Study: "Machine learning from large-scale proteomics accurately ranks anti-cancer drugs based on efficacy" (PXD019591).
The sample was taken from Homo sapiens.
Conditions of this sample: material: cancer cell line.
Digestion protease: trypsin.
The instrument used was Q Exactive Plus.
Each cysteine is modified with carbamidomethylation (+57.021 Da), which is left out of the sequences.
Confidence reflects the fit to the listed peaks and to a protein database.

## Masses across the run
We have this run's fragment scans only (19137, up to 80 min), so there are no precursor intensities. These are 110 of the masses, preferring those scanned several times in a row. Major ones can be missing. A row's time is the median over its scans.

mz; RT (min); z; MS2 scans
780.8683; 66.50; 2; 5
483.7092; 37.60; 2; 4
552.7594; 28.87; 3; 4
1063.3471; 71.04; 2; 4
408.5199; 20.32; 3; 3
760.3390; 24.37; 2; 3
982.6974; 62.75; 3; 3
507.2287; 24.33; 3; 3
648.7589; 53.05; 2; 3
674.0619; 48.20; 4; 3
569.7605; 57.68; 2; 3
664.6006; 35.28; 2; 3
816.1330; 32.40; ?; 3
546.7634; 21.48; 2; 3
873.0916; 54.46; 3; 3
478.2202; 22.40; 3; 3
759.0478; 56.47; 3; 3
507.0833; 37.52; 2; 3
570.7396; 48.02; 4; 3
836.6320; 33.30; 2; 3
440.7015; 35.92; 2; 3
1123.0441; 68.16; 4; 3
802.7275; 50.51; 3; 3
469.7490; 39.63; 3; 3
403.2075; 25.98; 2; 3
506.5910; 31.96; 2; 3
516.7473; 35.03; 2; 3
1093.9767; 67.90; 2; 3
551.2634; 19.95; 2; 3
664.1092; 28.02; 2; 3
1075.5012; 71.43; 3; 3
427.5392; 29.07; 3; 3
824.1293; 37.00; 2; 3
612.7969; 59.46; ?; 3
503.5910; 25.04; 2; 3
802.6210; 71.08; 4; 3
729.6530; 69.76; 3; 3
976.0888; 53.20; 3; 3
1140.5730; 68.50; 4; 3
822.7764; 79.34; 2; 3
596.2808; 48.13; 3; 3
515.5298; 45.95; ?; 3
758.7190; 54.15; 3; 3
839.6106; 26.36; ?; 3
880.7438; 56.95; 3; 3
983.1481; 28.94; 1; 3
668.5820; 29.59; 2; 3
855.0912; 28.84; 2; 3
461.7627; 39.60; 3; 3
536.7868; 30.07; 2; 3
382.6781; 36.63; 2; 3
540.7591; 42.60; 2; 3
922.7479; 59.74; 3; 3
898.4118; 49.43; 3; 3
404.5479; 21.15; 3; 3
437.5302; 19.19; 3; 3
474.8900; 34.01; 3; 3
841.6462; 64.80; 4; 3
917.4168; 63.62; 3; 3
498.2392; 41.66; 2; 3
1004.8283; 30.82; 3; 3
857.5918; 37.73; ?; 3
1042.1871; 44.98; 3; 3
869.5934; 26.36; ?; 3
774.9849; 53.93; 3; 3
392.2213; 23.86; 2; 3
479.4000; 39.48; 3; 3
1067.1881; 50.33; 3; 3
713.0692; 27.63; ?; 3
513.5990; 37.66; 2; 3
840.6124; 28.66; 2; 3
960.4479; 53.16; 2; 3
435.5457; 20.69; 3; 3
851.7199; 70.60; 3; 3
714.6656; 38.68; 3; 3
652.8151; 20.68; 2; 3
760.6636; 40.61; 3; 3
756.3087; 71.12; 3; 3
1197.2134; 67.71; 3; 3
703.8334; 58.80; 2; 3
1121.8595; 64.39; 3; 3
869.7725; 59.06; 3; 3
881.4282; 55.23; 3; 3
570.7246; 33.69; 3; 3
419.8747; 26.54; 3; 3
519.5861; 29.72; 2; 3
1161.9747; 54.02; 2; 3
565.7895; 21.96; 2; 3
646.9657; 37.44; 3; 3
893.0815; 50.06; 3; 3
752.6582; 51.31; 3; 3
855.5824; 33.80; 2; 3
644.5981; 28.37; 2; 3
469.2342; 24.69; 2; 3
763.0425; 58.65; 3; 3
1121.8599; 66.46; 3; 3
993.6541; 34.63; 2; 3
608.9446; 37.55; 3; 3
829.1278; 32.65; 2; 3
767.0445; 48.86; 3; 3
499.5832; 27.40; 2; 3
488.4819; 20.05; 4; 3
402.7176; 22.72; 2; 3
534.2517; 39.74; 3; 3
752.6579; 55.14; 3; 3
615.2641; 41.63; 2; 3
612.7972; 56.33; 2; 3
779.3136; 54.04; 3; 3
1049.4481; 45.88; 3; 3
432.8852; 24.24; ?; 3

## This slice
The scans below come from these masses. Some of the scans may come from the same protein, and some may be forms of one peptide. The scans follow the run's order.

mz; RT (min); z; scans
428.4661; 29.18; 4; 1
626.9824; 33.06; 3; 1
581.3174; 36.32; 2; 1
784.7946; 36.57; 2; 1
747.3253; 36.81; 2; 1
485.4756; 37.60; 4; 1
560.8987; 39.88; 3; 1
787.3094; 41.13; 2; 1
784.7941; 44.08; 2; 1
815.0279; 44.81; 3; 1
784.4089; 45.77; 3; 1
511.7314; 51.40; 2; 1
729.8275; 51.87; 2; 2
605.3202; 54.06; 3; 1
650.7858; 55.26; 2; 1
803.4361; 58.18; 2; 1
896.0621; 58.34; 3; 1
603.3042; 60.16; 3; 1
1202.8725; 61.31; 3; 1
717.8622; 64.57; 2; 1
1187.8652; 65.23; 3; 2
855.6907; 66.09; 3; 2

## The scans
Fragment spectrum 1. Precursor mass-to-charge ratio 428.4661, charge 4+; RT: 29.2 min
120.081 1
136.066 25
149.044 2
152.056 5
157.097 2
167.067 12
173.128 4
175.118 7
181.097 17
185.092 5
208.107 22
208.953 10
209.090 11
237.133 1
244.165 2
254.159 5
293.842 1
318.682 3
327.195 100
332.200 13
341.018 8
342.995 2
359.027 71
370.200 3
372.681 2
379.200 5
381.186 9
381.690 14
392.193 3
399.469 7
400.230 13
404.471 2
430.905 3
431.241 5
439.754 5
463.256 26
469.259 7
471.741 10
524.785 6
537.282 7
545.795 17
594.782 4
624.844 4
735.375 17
Potential peptides:
  QPPSLPDRS[Phospho]PRPQR [fairly confident, 90%]
Protein: Isoform 2 of Synaptopodin (SYNPO, Q8N3V7-2) (or a close relative)
Interpreted peaks: 157.097 is PS-CO internal | 175.118 is y1 | 185.092 is PS internal | 208.107 is b2-H2O | 209.090 is b2-NH3 | 254.159 is PR internal | 318.682 is y5-NH3 2+ | 327.195 is y5 2+ | 392.193 is b4-H2O | 400.230 is y3 | 439.754 is y7-H3PO4 2+ | 545.795 is y9-H3PO4 2+ | 594.782 is y9 2+ | 735.375 is b7

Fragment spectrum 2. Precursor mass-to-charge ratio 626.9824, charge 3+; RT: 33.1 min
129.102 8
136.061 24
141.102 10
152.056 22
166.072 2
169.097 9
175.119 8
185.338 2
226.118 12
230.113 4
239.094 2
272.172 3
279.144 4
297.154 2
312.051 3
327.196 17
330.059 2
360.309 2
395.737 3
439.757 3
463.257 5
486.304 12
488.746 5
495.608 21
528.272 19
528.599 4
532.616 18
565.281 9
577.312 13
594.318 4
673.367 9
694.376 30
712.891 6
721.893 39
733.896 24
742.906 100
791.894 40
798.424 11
Potential peptides:
  APQPPSLPDRS[Phospho]PRPQR [fairly confident, 90%]
Protein: Isoform 2 of Synaptopodin (SYNPO, Q8N3V7-2) (or a close relative)
Interpreted peaks: 141.102 is a2 | 169.097 is b2 | 175.119 is y1 | 226.118 is PQ internal | 279.144 is b3-H2O | 297.154 is b3 | 327.196 is y5 2+ | 439.757 is y7-H3PO4 2+ | 488.746 is y7 2+ | 594.318 is parent-H3PO4 3+ | 673.367 is b7-H2O | 694.376 is y12-H3PO4 2+ | 742.906 is y13-H3PO4 2+ | 791.894 is y13 2+

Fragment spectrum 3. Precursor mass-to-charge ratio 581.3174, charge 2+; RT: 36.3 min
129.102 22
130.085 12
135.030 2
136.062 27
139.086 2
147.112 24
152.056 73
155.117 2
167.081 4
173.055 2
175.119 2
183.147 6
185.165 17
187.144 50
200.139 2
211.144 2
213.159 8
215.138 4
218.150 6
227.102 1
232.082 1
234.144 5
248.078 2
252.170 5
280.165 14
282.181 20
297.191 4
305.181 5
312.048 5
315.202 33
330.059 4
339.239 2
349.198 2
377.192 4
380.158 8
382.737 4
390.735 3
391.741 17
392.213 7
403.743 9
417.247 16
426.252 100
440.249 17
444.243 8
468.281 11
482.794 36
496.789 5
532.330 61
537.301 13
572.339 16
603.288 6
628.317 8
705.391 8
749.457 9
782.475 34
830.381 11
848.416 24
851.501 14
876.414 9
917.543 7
Potential peptides:
  VLS[Phospho]PIKEPAK [confident, 99%]
Protein: Isoform 2 of Synaptopodin (SYNPO, Q8N3V7-2) (or a close relative)
Interpreted peaks: 129.102 is y1-H2O | 130.085 is y1-NH3 | 147.112 is y1 | 183.147 is PI-CO internal | 185.165 is a2 | 200.139 is y2-H2O | 211.144 is PI internal | 213.159 is b2 | 218.150 is y2 | 227.102 is EP internal | 282.181 is b3-H3PO4 | 297.191 is y3-H2O | 315.202 is y3 | 339.239 is PIK internal | 380.158 is b3 | 382.737 is y7-H2O 2+ | 391.741 is y7 2+ | 426.252 is y8-H3PO4 2+ | 444.243 is y4 | 468.281 is PIKE internal | 482.794 is y9-H3PO4 2+ | 532.330 is parent-H3PO4 2+ | 572.339 is y5 | 749.457 is b7-H3PO4 | 782.475 is y7 | 851.501 is y8-H3PO4 | 917.543 is b9-H3PO4

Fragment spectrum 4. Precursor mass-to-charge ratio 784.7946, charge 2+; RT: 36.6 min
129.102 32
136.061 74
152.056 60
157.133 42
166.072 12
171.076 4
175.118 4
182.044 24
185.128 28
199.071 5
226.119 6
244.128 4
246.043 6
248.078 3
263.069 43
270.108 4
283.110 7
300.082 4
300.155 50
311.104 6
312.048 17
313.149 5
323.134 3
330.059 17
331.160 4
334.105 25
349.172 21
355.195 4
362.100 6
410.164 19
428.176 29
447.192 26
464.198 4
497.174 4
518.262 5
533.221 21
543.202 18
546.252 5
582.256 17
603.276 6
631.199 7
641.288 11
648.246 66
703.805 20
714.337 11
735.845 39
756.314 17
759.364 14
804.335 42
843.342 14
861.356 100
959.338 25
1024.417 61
Potential peptides:
  LADM[Oxidation]YGGVDS[Phospho]DKDS [confident, 99%]
Protein: Cadherin-6 (CDH6, P55285)
Interpreted peaks: 157.133 is a2 | 185.128 is b2 | 244.128 is DK internal | 263.069 is DM[Oxidation] internal | 283.110 is M[Oxidation]Y-CO internal | 300.155 is b3 | 311.104 is M[Oxidation]Y internal | 331.160 is y3-H2O | 334.105 is ADM[Oxidation] internal | 349.172 is y3 | 447.192 is b4 | 464.198 is y4 | 497.174 is ADM[Oxidation]Y internal | 533.221 is y5-H3PO4 | 546.252 is b5-CH4SO | 603.276 is b6-CH4SO | 631.199 is y5 | 648.246 is y6-H3PO4 | 759.364 is b8-CH4SO | 804.335 is y8-H3PO4 | 861.356 is y9-H3PO4 | 959.338 is y9 | 1024.417 is y10-H3PO4

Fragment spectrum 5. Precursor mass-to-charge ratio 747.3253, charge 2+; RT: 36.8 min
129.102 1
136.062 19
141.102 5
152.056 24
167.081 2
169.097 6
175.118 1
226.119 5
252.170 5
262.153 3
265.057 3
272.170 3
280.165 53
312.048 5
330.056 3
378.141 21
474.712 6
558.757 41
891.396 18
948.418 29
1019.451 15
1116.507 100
Potential peptides:
  S[Phospho]PLPAGPSSCTSPR [confident, 99%]
Protein: Isoform 2 of Synaptopodin (SYNPO, Q8N3V7-2)
Interpreted peaks: 141.102 is PA-CO internal | 167.081 is b2-H3PO4 | 169.097 is PA internal | 175.118 is y1 | 226.119 is PAG internal | 265.057 is b2 | 272.170 is y2 | 280.165 is b3-H3PO4 | 378.141 is b3 | 474.712 is y9 2+ | 558.757 is y11 2+ | 891.396 is y8 | 948.418 is y9 | 1019.451 is y10 | 1116.507 is y11

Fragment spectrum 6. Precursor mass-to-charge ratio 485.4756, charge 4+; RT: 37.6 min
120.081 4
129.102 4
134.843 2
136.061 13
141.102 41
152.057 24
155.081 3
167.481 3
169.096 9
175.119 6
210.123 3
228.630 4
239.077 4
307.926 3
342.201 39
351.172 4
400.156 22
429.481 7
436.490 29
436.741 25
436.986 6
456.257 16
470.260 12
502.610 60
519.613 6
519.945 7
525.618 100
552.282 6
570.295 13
Potential peptides:
  S[Phospho]VS[Phospho]PLRPETEARPPSR [fairly confident, 90%]
Protein: Isoform 2 of Synaptopodin (SYNPO, Q8N3V7-2)
Interpreted peaks: 169.096 is b2-H3PO4 | 175.119 is y1 | 228.630 is y4 2+ | 239.077 is a2 | 342.201 is y6 2+ | 456.257 is y4 | 470.260 is y12 3+ | 502.610 is y13 3+ | 570.295 is y10 2+

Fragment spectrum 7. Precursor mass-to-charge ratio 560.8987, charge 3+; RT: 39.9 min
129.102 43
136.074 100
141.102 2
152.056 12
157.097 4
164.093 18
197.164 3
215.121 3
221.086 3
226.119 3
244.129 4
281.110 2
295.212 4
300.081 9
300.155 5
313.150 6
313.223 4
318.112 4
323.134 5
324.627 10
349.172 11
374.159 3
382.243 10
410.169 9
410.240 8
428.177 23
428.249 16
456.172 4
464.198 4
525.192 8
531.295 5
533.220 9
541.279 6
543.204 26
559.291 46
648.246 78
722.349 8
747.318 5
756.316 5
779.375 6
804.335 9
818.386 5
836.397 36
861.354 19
Relative to scan 4, the neutral mass is about 112.10 Da heavier. Recurring here: scan 4's y3 and y4. Shifted by that mass: scan 4's b4 to 559.291 (b5 here).
Potential peptides:
  KLADMYGGVDS[Phospho]DKDS [fairly confident, 95%]
Protein: Cadherin-6 (CDH6, P55285)
Interpreted peaks: 129.102 is GV-CO internal | 136.074 is immonium Y | 157.097 is GV internal | 244.129 is DK internal | 295.212 is b3-H2O | 300.155 is LAD internal | 313.223 is b3 | 318.112 is ADM internal | 324.627 is y6-H3PO4 2+ | 349.172 is y3 | 374.159 is y7-H3PO4 2+ | 410.240 is b4-H2O | 428.249 is b4 | 464.198 is y4 | 531.295 is a5 | 533.220 is y5-H3PO4 | 541.279 is b5-H2O | 559.291 is b5 | 648.246 is y6-H3PO4 | 722.349 is b6 | 747.318 is y7-H3PO4 | 779.375 is b7 | 804.335 is y8-H3PO4 | 818.386 is b8-H2O | 836.397 is b8 | 861.354 is y9-H3PO4

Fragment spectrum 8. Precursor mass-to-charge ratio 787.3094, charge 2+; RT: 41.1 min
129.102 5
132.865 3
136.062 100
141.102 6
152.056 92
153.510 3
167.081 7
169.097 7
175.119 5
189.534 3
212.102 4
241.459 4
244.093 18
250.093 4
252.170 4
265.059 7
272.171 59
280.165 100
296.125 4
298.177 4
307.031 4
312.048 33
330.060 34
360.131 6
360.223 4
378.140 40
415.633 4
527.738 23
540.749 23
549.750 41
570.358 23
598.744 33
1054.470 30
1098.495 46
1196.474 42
Against scan 5, the neutral mass is about 79.97 Da heavier. Shared peaks include that scan's b2, b3, y1 and y2. Shifted by that mass, divided by the ion's charge: scan 5's y11 to 1196.474, y11 2+ to 598.744.
Potential peptides:
  S[Phospho]PLPAGPSSCTS[Phospho]PR [leaning, 80%]
  S[Phospho]PLPAGPSS[Phospho]CTSPR [doubtful, 5%]
Protein: Isoform 2 of Synaptopodin (SYNPO, Q8N3V7-2)
Interpreted peaks, taking the likeliest candidate: 141.102 is PA-CO internal | 167.081 is b2-H3PO4 | 169.097 is PA internal | 175.119 is y1 | 265.059 is b2 | 272.171 is y2 | 280.165 is b3-H3PO4 | 360.131 is b3-H2O | 378.140 is b3 | 549.750 is y11-H3PO4 2+ | 598.744 is y11 2+ | 1098.495 is y11-H3PO4 | 1196.474 is y11

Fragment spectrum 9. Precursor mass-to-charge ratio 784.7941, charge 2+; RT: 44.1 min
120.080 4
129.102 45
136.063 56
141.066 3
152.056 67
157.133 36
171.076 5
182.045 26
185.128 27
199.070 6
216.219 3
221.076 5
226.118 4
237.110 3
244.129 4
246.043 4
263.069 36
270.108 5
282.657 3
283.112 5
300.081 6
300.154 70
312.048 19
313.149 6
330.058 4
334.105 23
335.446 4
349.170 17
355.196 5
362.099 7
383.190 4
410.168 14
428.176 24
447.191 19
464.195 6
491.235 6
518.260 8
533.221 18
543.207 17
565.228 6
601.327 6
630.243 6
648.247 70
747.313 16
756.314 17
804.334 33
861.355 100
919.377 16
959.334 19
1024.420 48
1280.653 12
Same precursor as scan 4, but 8 min later. Shared peaks include that scan's b2, b3, b4, y3, y4 and y9.
Potential peptides:
  LADM[Oxidation]YGGVDS[Phospho]DKDS [confident, 99%]
Protein: Cadherin-6 (CDH6, P55285)
Interpreted peaks: 157.133 is a2 | 185.128 is b2 | 221.076 is y2 | 244.129 is DK internal | 263.069 is DM[Oxidation] internal | 300.154 is b3 | 334.105 is ADM[Oxidation] internal | 349.170 is y3 | 383.190 is b4-CH4SO | 447.191 is b4 | 464.195 is y4 | 533.221 is y5-H3PO4 | 648.247 is y6-H3PO4 | 747.313 is y7-H3PO4 | 804.334 is y8-H3PO4 | 861.355 is y9-H3PO4 | 959.334 is y9 | 1024.420 is y10-H3PO4

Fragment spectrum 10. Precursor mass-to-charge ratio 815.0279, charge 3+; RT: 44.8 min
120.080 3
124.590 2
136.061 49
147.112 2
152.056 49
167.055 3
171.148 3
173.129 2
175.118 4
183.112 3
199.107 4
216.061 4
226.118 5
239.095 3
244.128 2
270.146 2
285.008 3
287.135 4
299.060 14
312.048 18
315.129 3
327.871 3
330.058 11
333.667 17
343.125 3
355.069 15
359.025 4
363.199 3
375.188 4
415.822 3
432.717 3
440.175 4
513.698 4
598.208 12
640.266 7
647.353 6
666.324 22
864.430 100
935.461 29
Potential peptides:
  SADS[Phospho]PPGCSGQALSLAPTPAEHGR [leaning, 70%]
  S[Phospho]ADSPPGCSGQALSLAPTPAEHGR [doubtful, 10%]
  SADSPPGCS[Phospho]GQALSLAPTPAEHGR [doubtful, 5%]
Protein: Sine oculis-binding protein homolog (SOBP, A7XYQ1)
Interpreted peaks, taking the likeliest candidate: 175.118 is y1 | 199.107 is PT internal | 333.667 is y6 2+ | 343.125 is b4-H3PO4 | 375.188 is y7-H2O 2+ | 432.717 is y8 2+ | 440.175 is b5-H3PO4 | 666.324 is y6 | 864.430 is y8 | 935.461 is y9

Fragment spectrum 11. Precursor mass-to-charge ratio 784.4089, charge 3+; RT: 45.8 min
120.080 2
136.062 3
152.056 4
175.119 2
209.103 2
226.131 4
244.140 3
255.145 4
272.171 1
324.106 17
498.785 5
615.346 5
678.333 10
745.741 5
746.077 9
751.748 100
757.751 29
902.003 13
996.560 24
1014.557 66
Potential peptides:
  RS[Phospho]PQPARPGSAAVPGAAFAPIPR [tentative, 60%]
Protein: Isoform 2 of Synaptopodin (SYNPO, Q8N3V7-2), if the peptide is right
Interpreted peaks: 120.080 is immonium F | 175.119 is y1 | 226.131 is b2-H3PO4 | 255.145 is y2-NH3 | 272.171 is y2 | 324.106 is b2 | 498.785 is y10 2+ | 678.333 is b13 2+ | 751.748 is parent-H3PO4 3+ | 902.003 is y19 2+ | 996.560 is y10 | 1014.557 is y21 2+

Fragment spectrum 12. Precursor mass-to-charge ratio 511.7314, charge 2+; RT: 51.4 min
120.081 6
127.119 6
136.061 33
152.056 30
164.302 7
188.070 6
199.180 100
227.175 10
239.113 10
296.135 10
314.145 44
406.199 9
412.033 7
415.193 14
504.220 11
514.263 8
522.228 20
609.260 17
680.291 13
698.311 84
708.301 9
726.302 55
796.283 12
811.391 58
Potential peptides:
  ILS[Phospho]DVTHSA [confident, 99%]
Protein: AP2-associated protein kinase 1 (AAK1, Q2M2I8)
Interpreted peaks: 199.180 is a2 | 227.175 is b2 | 239.113 is TH internal | 296.135 is y3-H2O | 314.145 is y3 | 406.199 is y8-H3PO4 2+ | 415.193 is y4 | 514.263 is y5 | 698.311 is y7-H3PO4 | 796.283 is y7 | 811.391 is y8-H3PO4

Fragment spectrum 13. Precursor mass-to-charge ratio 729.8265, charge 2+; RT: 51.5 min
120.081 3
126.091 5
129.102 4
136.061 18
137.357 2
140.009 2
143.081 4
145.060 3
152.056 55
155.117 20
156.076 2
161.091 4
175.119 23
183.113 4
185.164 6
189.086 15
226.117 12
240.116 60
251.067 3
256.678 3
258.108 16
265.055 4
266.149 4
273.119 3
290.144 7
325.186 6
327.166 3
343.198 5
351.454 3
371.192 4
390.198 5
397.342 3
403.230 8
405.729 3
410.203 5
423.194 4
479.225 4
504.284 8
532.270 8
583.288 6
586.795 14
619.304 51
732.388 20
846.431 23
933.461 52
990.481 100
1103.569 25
Potential peptides:
  STS[Phospho]LGSNLSELDR [confident, 98%]
Protein: Paxillin (PXN, P49023)
Interpreted peaks: 145.060 is GS internal | 161.091 is a2 | 175.119 is y1 | 189.086 is b2 | 258.108 is b3-H3PO4 | 273.119 is y2-NH3 | 290.144 is y2 | 371.192 is b4-H3PO4 | 403.230 is y3 | 532.270 is y4 | 586.795 is y11-H3PO4 2+ | 619.304 is y5 | 732.388 is y6 | 846.431 is y7 | 933.461 is y8 | 990.481 is y9 | 1103.569 is y10

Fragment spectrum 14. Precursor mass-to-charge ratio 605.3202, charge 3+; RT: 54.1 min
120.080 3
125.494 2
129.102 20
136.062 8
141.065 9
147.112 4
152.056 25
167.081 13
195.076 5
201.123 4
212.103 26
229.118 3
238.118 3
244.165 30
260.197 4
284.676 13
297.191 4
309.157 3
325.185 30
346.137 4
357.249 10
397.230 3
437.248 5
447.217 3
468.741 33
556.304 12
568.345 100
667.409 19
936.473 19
Potential peptides:
  AS[Phospho]PAKPSSLDLVPNLPK [confident, 98%]
Protein: Isoform 2 of Synaptopodin (SYNPO, Q8N3V7-2) (or a close relative)
Interpreted peaks: 129.102 is y1-H2O | 141.065 is b2-H3PO4 | 147.112 is y1 | 201.123 is SL internal | 212.103 is PN internal | 229.118 is LD internal | 238.118 is b3-H3PO4 | 244.165 is y2 | 284.676 is y5 2+ | 297.191 is PAK internal | 309.157 is b4-H3PO4 | 325.185 is PNL internal | 357.249 is y3 | 437.248 is b5-H3PO4 | 468.741 is b10-H3PO4 2+ | 568.345 is y5 | 667.409 is y6 | 936.473 is b10-H3PO4

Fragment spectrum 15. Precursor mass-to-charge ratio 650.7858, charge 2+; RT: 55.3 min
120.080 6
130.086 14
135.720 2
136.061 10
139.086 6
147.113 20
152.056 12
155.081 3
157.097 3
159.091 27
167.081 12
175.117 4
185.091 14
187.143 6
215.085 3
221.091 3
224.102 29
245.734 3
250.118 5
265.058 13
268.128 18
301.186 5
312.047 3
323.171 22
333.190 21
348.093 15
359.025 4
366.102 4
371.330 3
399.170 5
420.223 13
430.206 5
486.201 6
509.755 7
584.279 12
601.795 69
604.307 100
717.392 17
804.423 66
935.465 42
Potential peptides:
  S[Phospho]PTMSLPSSWK [confident, 98%]
Protein: Isoform 2 of Synaptopodin (SYNPO, Q8N3V7-2) (or a close relative)
Interpreted peaks: 130.086 is y1-NH3 | 147.113 is y1 | 157.097 is PS-CO internal | 159.091 is immonium W | 167.081 is b2-H3PO4 | 185.091 is PS internal | 265.058 is b2 | 268.128 is b3-H3PO4 | 333.190 is y2 | 348.093 is b3-H2O | 366.102 is b3 | 399.170 is b4-H3PO4 | 420.223 is y3 | 486.201 is b5-H3PO4 | 509.755 is y9-H2O 2+ | 601.795 is parent-H3PO4 2+ | 604.307 is y5 | 717.392 is y6 | 804.423 is y7 | 935.465 is y8

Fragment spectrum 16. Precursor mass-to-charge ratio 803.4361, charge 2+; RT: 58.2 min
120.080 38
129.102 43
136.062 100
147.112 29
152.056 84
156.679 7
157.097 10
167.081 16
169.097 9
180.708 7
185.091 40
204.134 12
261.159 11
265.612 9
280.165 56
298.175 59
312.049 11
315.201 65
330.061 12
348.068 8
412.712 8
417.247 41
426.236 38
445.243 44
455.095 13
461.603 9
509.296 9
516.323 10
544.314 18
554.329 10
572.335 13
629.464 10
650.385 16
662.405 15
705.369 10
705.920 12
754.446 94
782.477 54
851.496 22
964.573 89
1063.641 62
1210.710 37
Against scan 3, this peptide measures about 444.24 Da heavier. Shared peaks include that scan's y1, y3, y5 and y7.
Potential peptides:
  PSLFVLS[Phospho]PIKEPAK [confident, 99%]
Protein: Isoform 2 of Synaptopodin (SYNPO, Q8N3V7-2) (or a close relative)
Interpreted peaks: 120.080 is immonium F | 129.102 is y1-H2O | 147.112 is y1 | 157.097 is a2 | 167.081 is b2-H2O | 169.097 is PA internal | 185.091 is b2 | 261.159 is LF internal | 280.165 is b3-H2O | 298.175 is b3 | 315.201 is y3 | 417.247 is a4 | 426.236 is y4-H2O | 445.243 is b4 | 544.314 is b5 | 554.329 is y5-H2O | 572.335 is y5 | 662.405 is y12-H3PO4 2+ | 705.920 is y13-H3PO4 2+ | 754.446 is parent-H3PO4 2+ | 782.477 is y7 | 851.496 is y8-H3PO4 | 964.573 is y9-H3PO4 | 1063.641 is y10-H3PO4 | 1210.710 is y11-H3PO4

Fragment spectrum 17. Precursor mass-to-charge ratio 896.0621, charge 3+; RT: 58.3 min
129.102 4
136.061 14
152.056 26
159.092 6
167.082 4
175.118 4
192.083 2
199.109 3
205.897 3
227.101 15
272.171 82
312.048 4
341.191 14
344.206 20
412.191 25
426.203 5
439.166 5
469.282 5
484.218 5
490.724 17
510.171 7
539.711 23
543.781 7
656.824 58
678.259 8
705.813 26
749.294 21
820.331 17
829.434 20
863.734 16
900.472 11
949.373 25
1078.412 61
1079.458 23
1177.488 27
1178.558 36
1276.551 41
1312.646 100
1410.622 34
Potential peptides:
  DRAS[Phospho]PAAAEEVVPEWASCLKS[Phospho]PR [confident, 99%]
Protein: Isoform 2 of Synaptopodin (SYNPO, Q8N3V7-2) (or a close relative)
Interpreted peaks: 159.092 is immonium W | 175.118 is y1 | 199.109 is PE-CO internal | 227.101 is PE internal | 272.171 is y2 | 341.191 is y3-H3PO4 | 412.191 is b4-H3PO4 | 426.203 is b9-H3PO4 2+ | 439.166 is y3 | 469.282 is y4-H3PO4 | 484.218 is PEWA internal | 490.724 is b10-H3PO4 2+ | 510.171 is b4 | 539.711 is b10 2+ | 543.781 is y9-H3PO4 2+ | 656.824 is y11-H3PO4 2+ | 678.259 is b6 | 705.813 is y11 2+ | 749.294 is b7 | 820.331 is b8 | 829.434 is y7-H3PO4 | 900.472 is y8-H3PO4 | 949.373 is b9 | 1078.412 is b10 | 1177.488 is b11 | 1276.551 is b12 | 1312.646 is y11-H3PO4 | 1410.622 is y11

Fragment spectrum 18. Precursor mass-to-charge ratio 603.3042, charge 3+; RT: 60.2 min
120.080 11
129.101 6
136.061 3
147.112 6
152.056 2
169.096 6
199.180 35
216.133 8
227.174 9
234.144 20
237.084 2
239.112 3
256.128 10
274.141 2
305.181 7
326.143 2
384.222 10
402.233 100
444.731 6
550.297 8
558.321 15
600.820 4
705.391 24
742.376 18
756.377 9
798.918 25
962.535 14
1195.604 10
Potential peptides:
  ILS[Phospho]DVTHSAVFGVPASK [confident, 98%]
Protein: AP2-associated protein kinase 1 (AAK1, Q2M2I8)
Interpreted peaks: 120.080 is immonium F | 129.101 is y1-H2O | 147.112 is y1 | 169.096 is PA internal | 199.180 is a2 | 216.133 is y2-H2O | 227.174 is b2 | 234.144 is y2 | 239.112 is TH internal | 256.128 is PAS internal | 305.181 is y3 | 326.143 is THS internal | 384.222 is y4-H2O | 402.233 is y4 | 550.297 is y11 2+ | 558.321 is y6 | 600.820 is y12 2+ | 705.391 is y7 | 742.376 is y15-H3PO4 2+ | 798.918 is y16-H3PO4 2+ | 962.535 is y10

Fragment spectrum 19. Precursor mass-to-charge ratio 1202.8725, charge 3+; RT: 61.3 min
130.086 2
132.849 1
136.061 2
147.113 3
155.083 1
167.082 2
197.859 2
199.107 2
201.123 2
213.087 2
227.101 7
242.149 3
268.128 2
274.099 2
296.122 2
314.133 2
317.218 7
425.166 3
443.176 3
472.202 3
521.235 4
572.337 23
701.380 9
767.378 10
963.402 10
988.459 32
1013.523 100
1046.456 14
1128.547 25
Potential peptides:
  EVDPSTGELQSLQMPESEGPS[Phospho]SLDPSQEGPTGLK [doubtful, 20%]
  EVDPSTGELQSLQMPESEGPSS[Phospho]LDPSQEGPTGLK [doubtful, 20%]
  EVDPSTGELQSLQMPES[Phospho]EGPSSLDPSQEGPTGLK [doubtful, 15%]
Protein: Sequestosome-1 (SQSTM1, Q13501), if the peptide is right
Interpreted peaks, taking the likeliest candidate: 130.086 is y1-NH3 | 147.113 is y1 | 155.083 is GP internal | 199.107 is PT internal | 201.123 is a2 | 213.087 is DP internal | 227.101 is PE internal | 242.149 is LQ internal | 296.122 is PES-H2O internal | 314.133 is PES internal | 317.218 is y3 | 443.176 is PESE internal | 472.202 is PSTGE internal | 572.337 is y6 | 701.380 is y7 | 1013.523 is y10 | 1046.456 is y20 2+ | 1128.547 is y11

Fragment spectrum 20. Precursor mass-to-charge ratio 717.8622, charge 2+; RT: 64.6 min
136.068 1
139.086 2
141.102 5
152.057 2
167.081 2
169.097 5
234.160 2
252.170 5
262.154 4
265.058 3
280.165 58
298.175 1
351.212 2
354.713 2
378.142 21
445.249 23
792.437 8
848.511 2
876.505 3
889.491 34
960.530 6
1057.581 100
Potential peptides:
  S[Phospho]PLPAPPRPFLY [fairly confident, 90%]
Protein: Isoform 2 of Synaptopodin (SYNPO, Q8N3V7-2)
Interpreted peaks: 141.102 is PA-CO internal | 167.081 is b2-H3PO4 | 169.097 is PA internal | 265.058 is b2 | 280.165 is b3-H3PO4 | 351.212 is PPR internal | 378.142 is b3 | 445.249 is y7 2+ | 792.437 is y6 | 889.491 is y7 | 960.530 is y8 | 1057.581 is y9

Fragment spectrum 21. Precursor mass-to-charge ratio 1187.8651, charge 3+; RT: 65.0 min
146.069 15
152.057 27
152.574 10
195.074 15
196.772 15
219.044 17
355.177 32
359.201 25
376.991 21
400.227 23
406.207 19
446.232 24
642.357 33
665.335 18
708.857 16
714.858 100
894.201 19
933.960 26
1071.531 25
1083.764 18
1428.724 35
Potential peptides:
  SS[Phospho]PGLYTS[Phospho]PGQDSLQPTAVSPPYGGDISPVSPSR [doubtful, 15%]
  SS[Phospho]PGLYTSPGQDSLQPTAVS[Phospho]PPYGGDISPVSPSR [doubtful, 5%]
  SSPGLYTS[Phospho]PGQDSLQPTAVS[Phospho]PPYGGDISPVSPSR [doubtful, 5%]
Protein: Isoform 2 of Synaptopodin (SYNPO, Q8N3V7-2) (or a close relative), if the peptide is right
Interpreted peaks, taking the likeliest candidate: 359.201 is y3 | 446.232 is y4 | 642.357 is y6 | 714.858 is y14 2+ | 933.960 is y19-NH3 2+ | 1071.531 is y11 | 1428.724 is y14

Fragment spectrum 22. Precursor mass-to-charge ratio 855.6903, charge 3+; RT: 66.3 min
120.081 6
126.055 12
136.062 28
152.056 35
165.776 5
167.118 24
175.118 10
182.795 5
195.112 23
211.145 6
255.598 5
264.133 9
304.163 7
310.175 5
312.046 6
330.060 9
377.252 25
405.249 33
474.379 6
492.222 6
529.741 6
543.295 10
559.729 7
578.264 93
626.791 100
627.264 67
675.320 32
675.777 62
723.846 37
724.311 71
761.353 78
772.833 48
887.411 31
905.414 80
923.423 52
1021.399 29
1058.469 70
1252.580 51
Potential peptides:
  GSSMS[Phospho]SPPPLPPPPPMS[Phospho]PSWSER [doubtful, 35%]
  GSS[Phospho]MSSPPPLPPPPPMS[Phospho]PSWSER [doubtful, 25%]
  GS[Phospho]SMSSPPPLPPPPPMS[Phospho]PSWSER [doubtful, 20%]
  GSSMSS[Phospho]PPPLPPPPPMS[Phospho]PSWSER [doubtful, 10%]
Protein: Isoform 2 of Synaptopodin (SYNPO, Q8N3V7-2)
Interpreted peaks, taking the likeliest candidate: 167.118 is PP-CO internal | 175.118 is y1 | 195.112 is PP internal | 211.145 is PL internal | 304.163 is y2 | 405.249 is PPPL internal | 529.741 is y9-H3PO4 2+ | 578.264 is y10-H3PO4 2+ | 626.791 is y11-H3PO4 2+ | 627.264 is y10 2+ | 675.320 is y12-H3PO4 2+ | 675.777 is y11 2+ | 723.846 is y13-H3PO4 2+ | 724.311 is y12 2+ | 761.353 is y6 | 772.833 is y13 2+ | 923.423 is b10-H3PO4 | 1021.399 is b10 | 1058.469 is y9-H3PO4 | 1252.580 is y11-H3PO4

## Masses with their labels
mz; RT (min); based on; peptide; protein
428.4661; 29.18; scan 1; QPPSLPDRS[Phospho]PRPQR; SYNPO (or a close relative)
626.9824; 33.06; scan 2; APQPPSLPDRS[Phospho]PRPQR; SYNPO (or a close relative)
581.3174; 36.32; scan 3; VLS[Phospho]PIKEPAK; SYNPO (or a close relative)
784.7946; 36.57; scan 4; LADM[Oxidation]YGGVDS[Phospho]DKDS; CDH6
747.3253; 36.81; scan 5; S[Phospho]PLPAGPSSCTSPR; SYNPO
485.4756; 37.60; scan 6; S[Phospho]VS[Phospho]PLRPETEARPPSR; SYNPO
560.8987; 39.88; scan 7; KLADMYGGVDS[Phospho]DKDS; CDH6
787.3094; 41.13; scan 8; S[Phospho]PLPAGPSSCTS[Phospho]PR (site uncertain); SYNPO
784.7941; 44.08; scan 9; LADM[Oxidation]YGGVDS[Phospho]DKDS; CDH6
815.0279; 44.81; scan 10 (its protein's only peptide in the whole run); SADS[Phospho]PPGCSGQALSLAPTPAEHGR (site uncertain); SOBP (rests on one peptide)
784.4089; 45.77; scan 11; RS[Phospho]PQPARPGSAAVPGAAFAPIPR (uncertain); SYNPO, if the peptide is right
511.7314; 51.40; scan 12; ILS[Phospho]DVTHSA; AAK1
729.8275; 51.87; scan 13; STS[Phospho]LGSNLSELDR; PXN
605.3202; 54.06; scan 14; AS[Phospho]PAKPSSLDLVPNLPK; SYNPO (or a close relative)
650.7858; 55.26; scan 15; S[Phospho]PTMSLPSSWK; SYNPO (or a close relative)
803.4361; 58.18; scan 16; PSLFVLS[Phospho]PIKEPAK; SYNPO (or a close relative)
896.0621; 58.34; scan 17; DRAS[Phospho]PAAAEEVVPEWASCLKS[Phospho]PR; SYNPO (or a close relative)
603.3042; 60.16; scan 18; ILS[Phospho]DVTHSAVFGVPASK; AAK1
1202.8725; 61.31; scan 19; EVDPSTGELQSLQMPESEGPS[Phospho]SLDPSQEGPTGLK (only a guess); SQSTM1, if the peptide is right
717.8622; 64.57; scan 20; S[Phospho]PLPAPPRPFLY; SYNPO
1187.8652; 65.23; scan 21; SS[Phospho]PGLYTS[Phospho]PGQDSLQPTAVSPPYGGDISPVSPSR (only a guess); SYNPO (or a close relative), if the peptide is right
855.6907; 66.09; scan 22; GSSMS[Phospho]SPPPLPPPPPMS[Phospho]PSWSER (site uncertain); SYNPO

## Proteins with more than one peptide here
- Scans 1, 2, 3, 5, 6, 8, 14, 15, 16, 17, 20 and 22: 11 peptides of Isoform 2 of Synaptopodin (SYNPO, Q8N3V7-2). These scans cover residues 271-286, 438-460, 510-520, 569-582, 588-604, 713-751 and 826-851 of its 903 residues. 7 of the peptides could also come from a close relative. Scans 11 and 21 may belong here too.
- Scans 4, 7 and 9: 2 peptides of Cadherin-6 (CDH6, P55285). These scans cover residues 776-790 of its 790 residues.
- Scans 12 and 18: 2 peptides of AP2-associated protein kinase 1 (AAK1, Q2M2I8). These scans cover residues 635-651 of its 961 residues.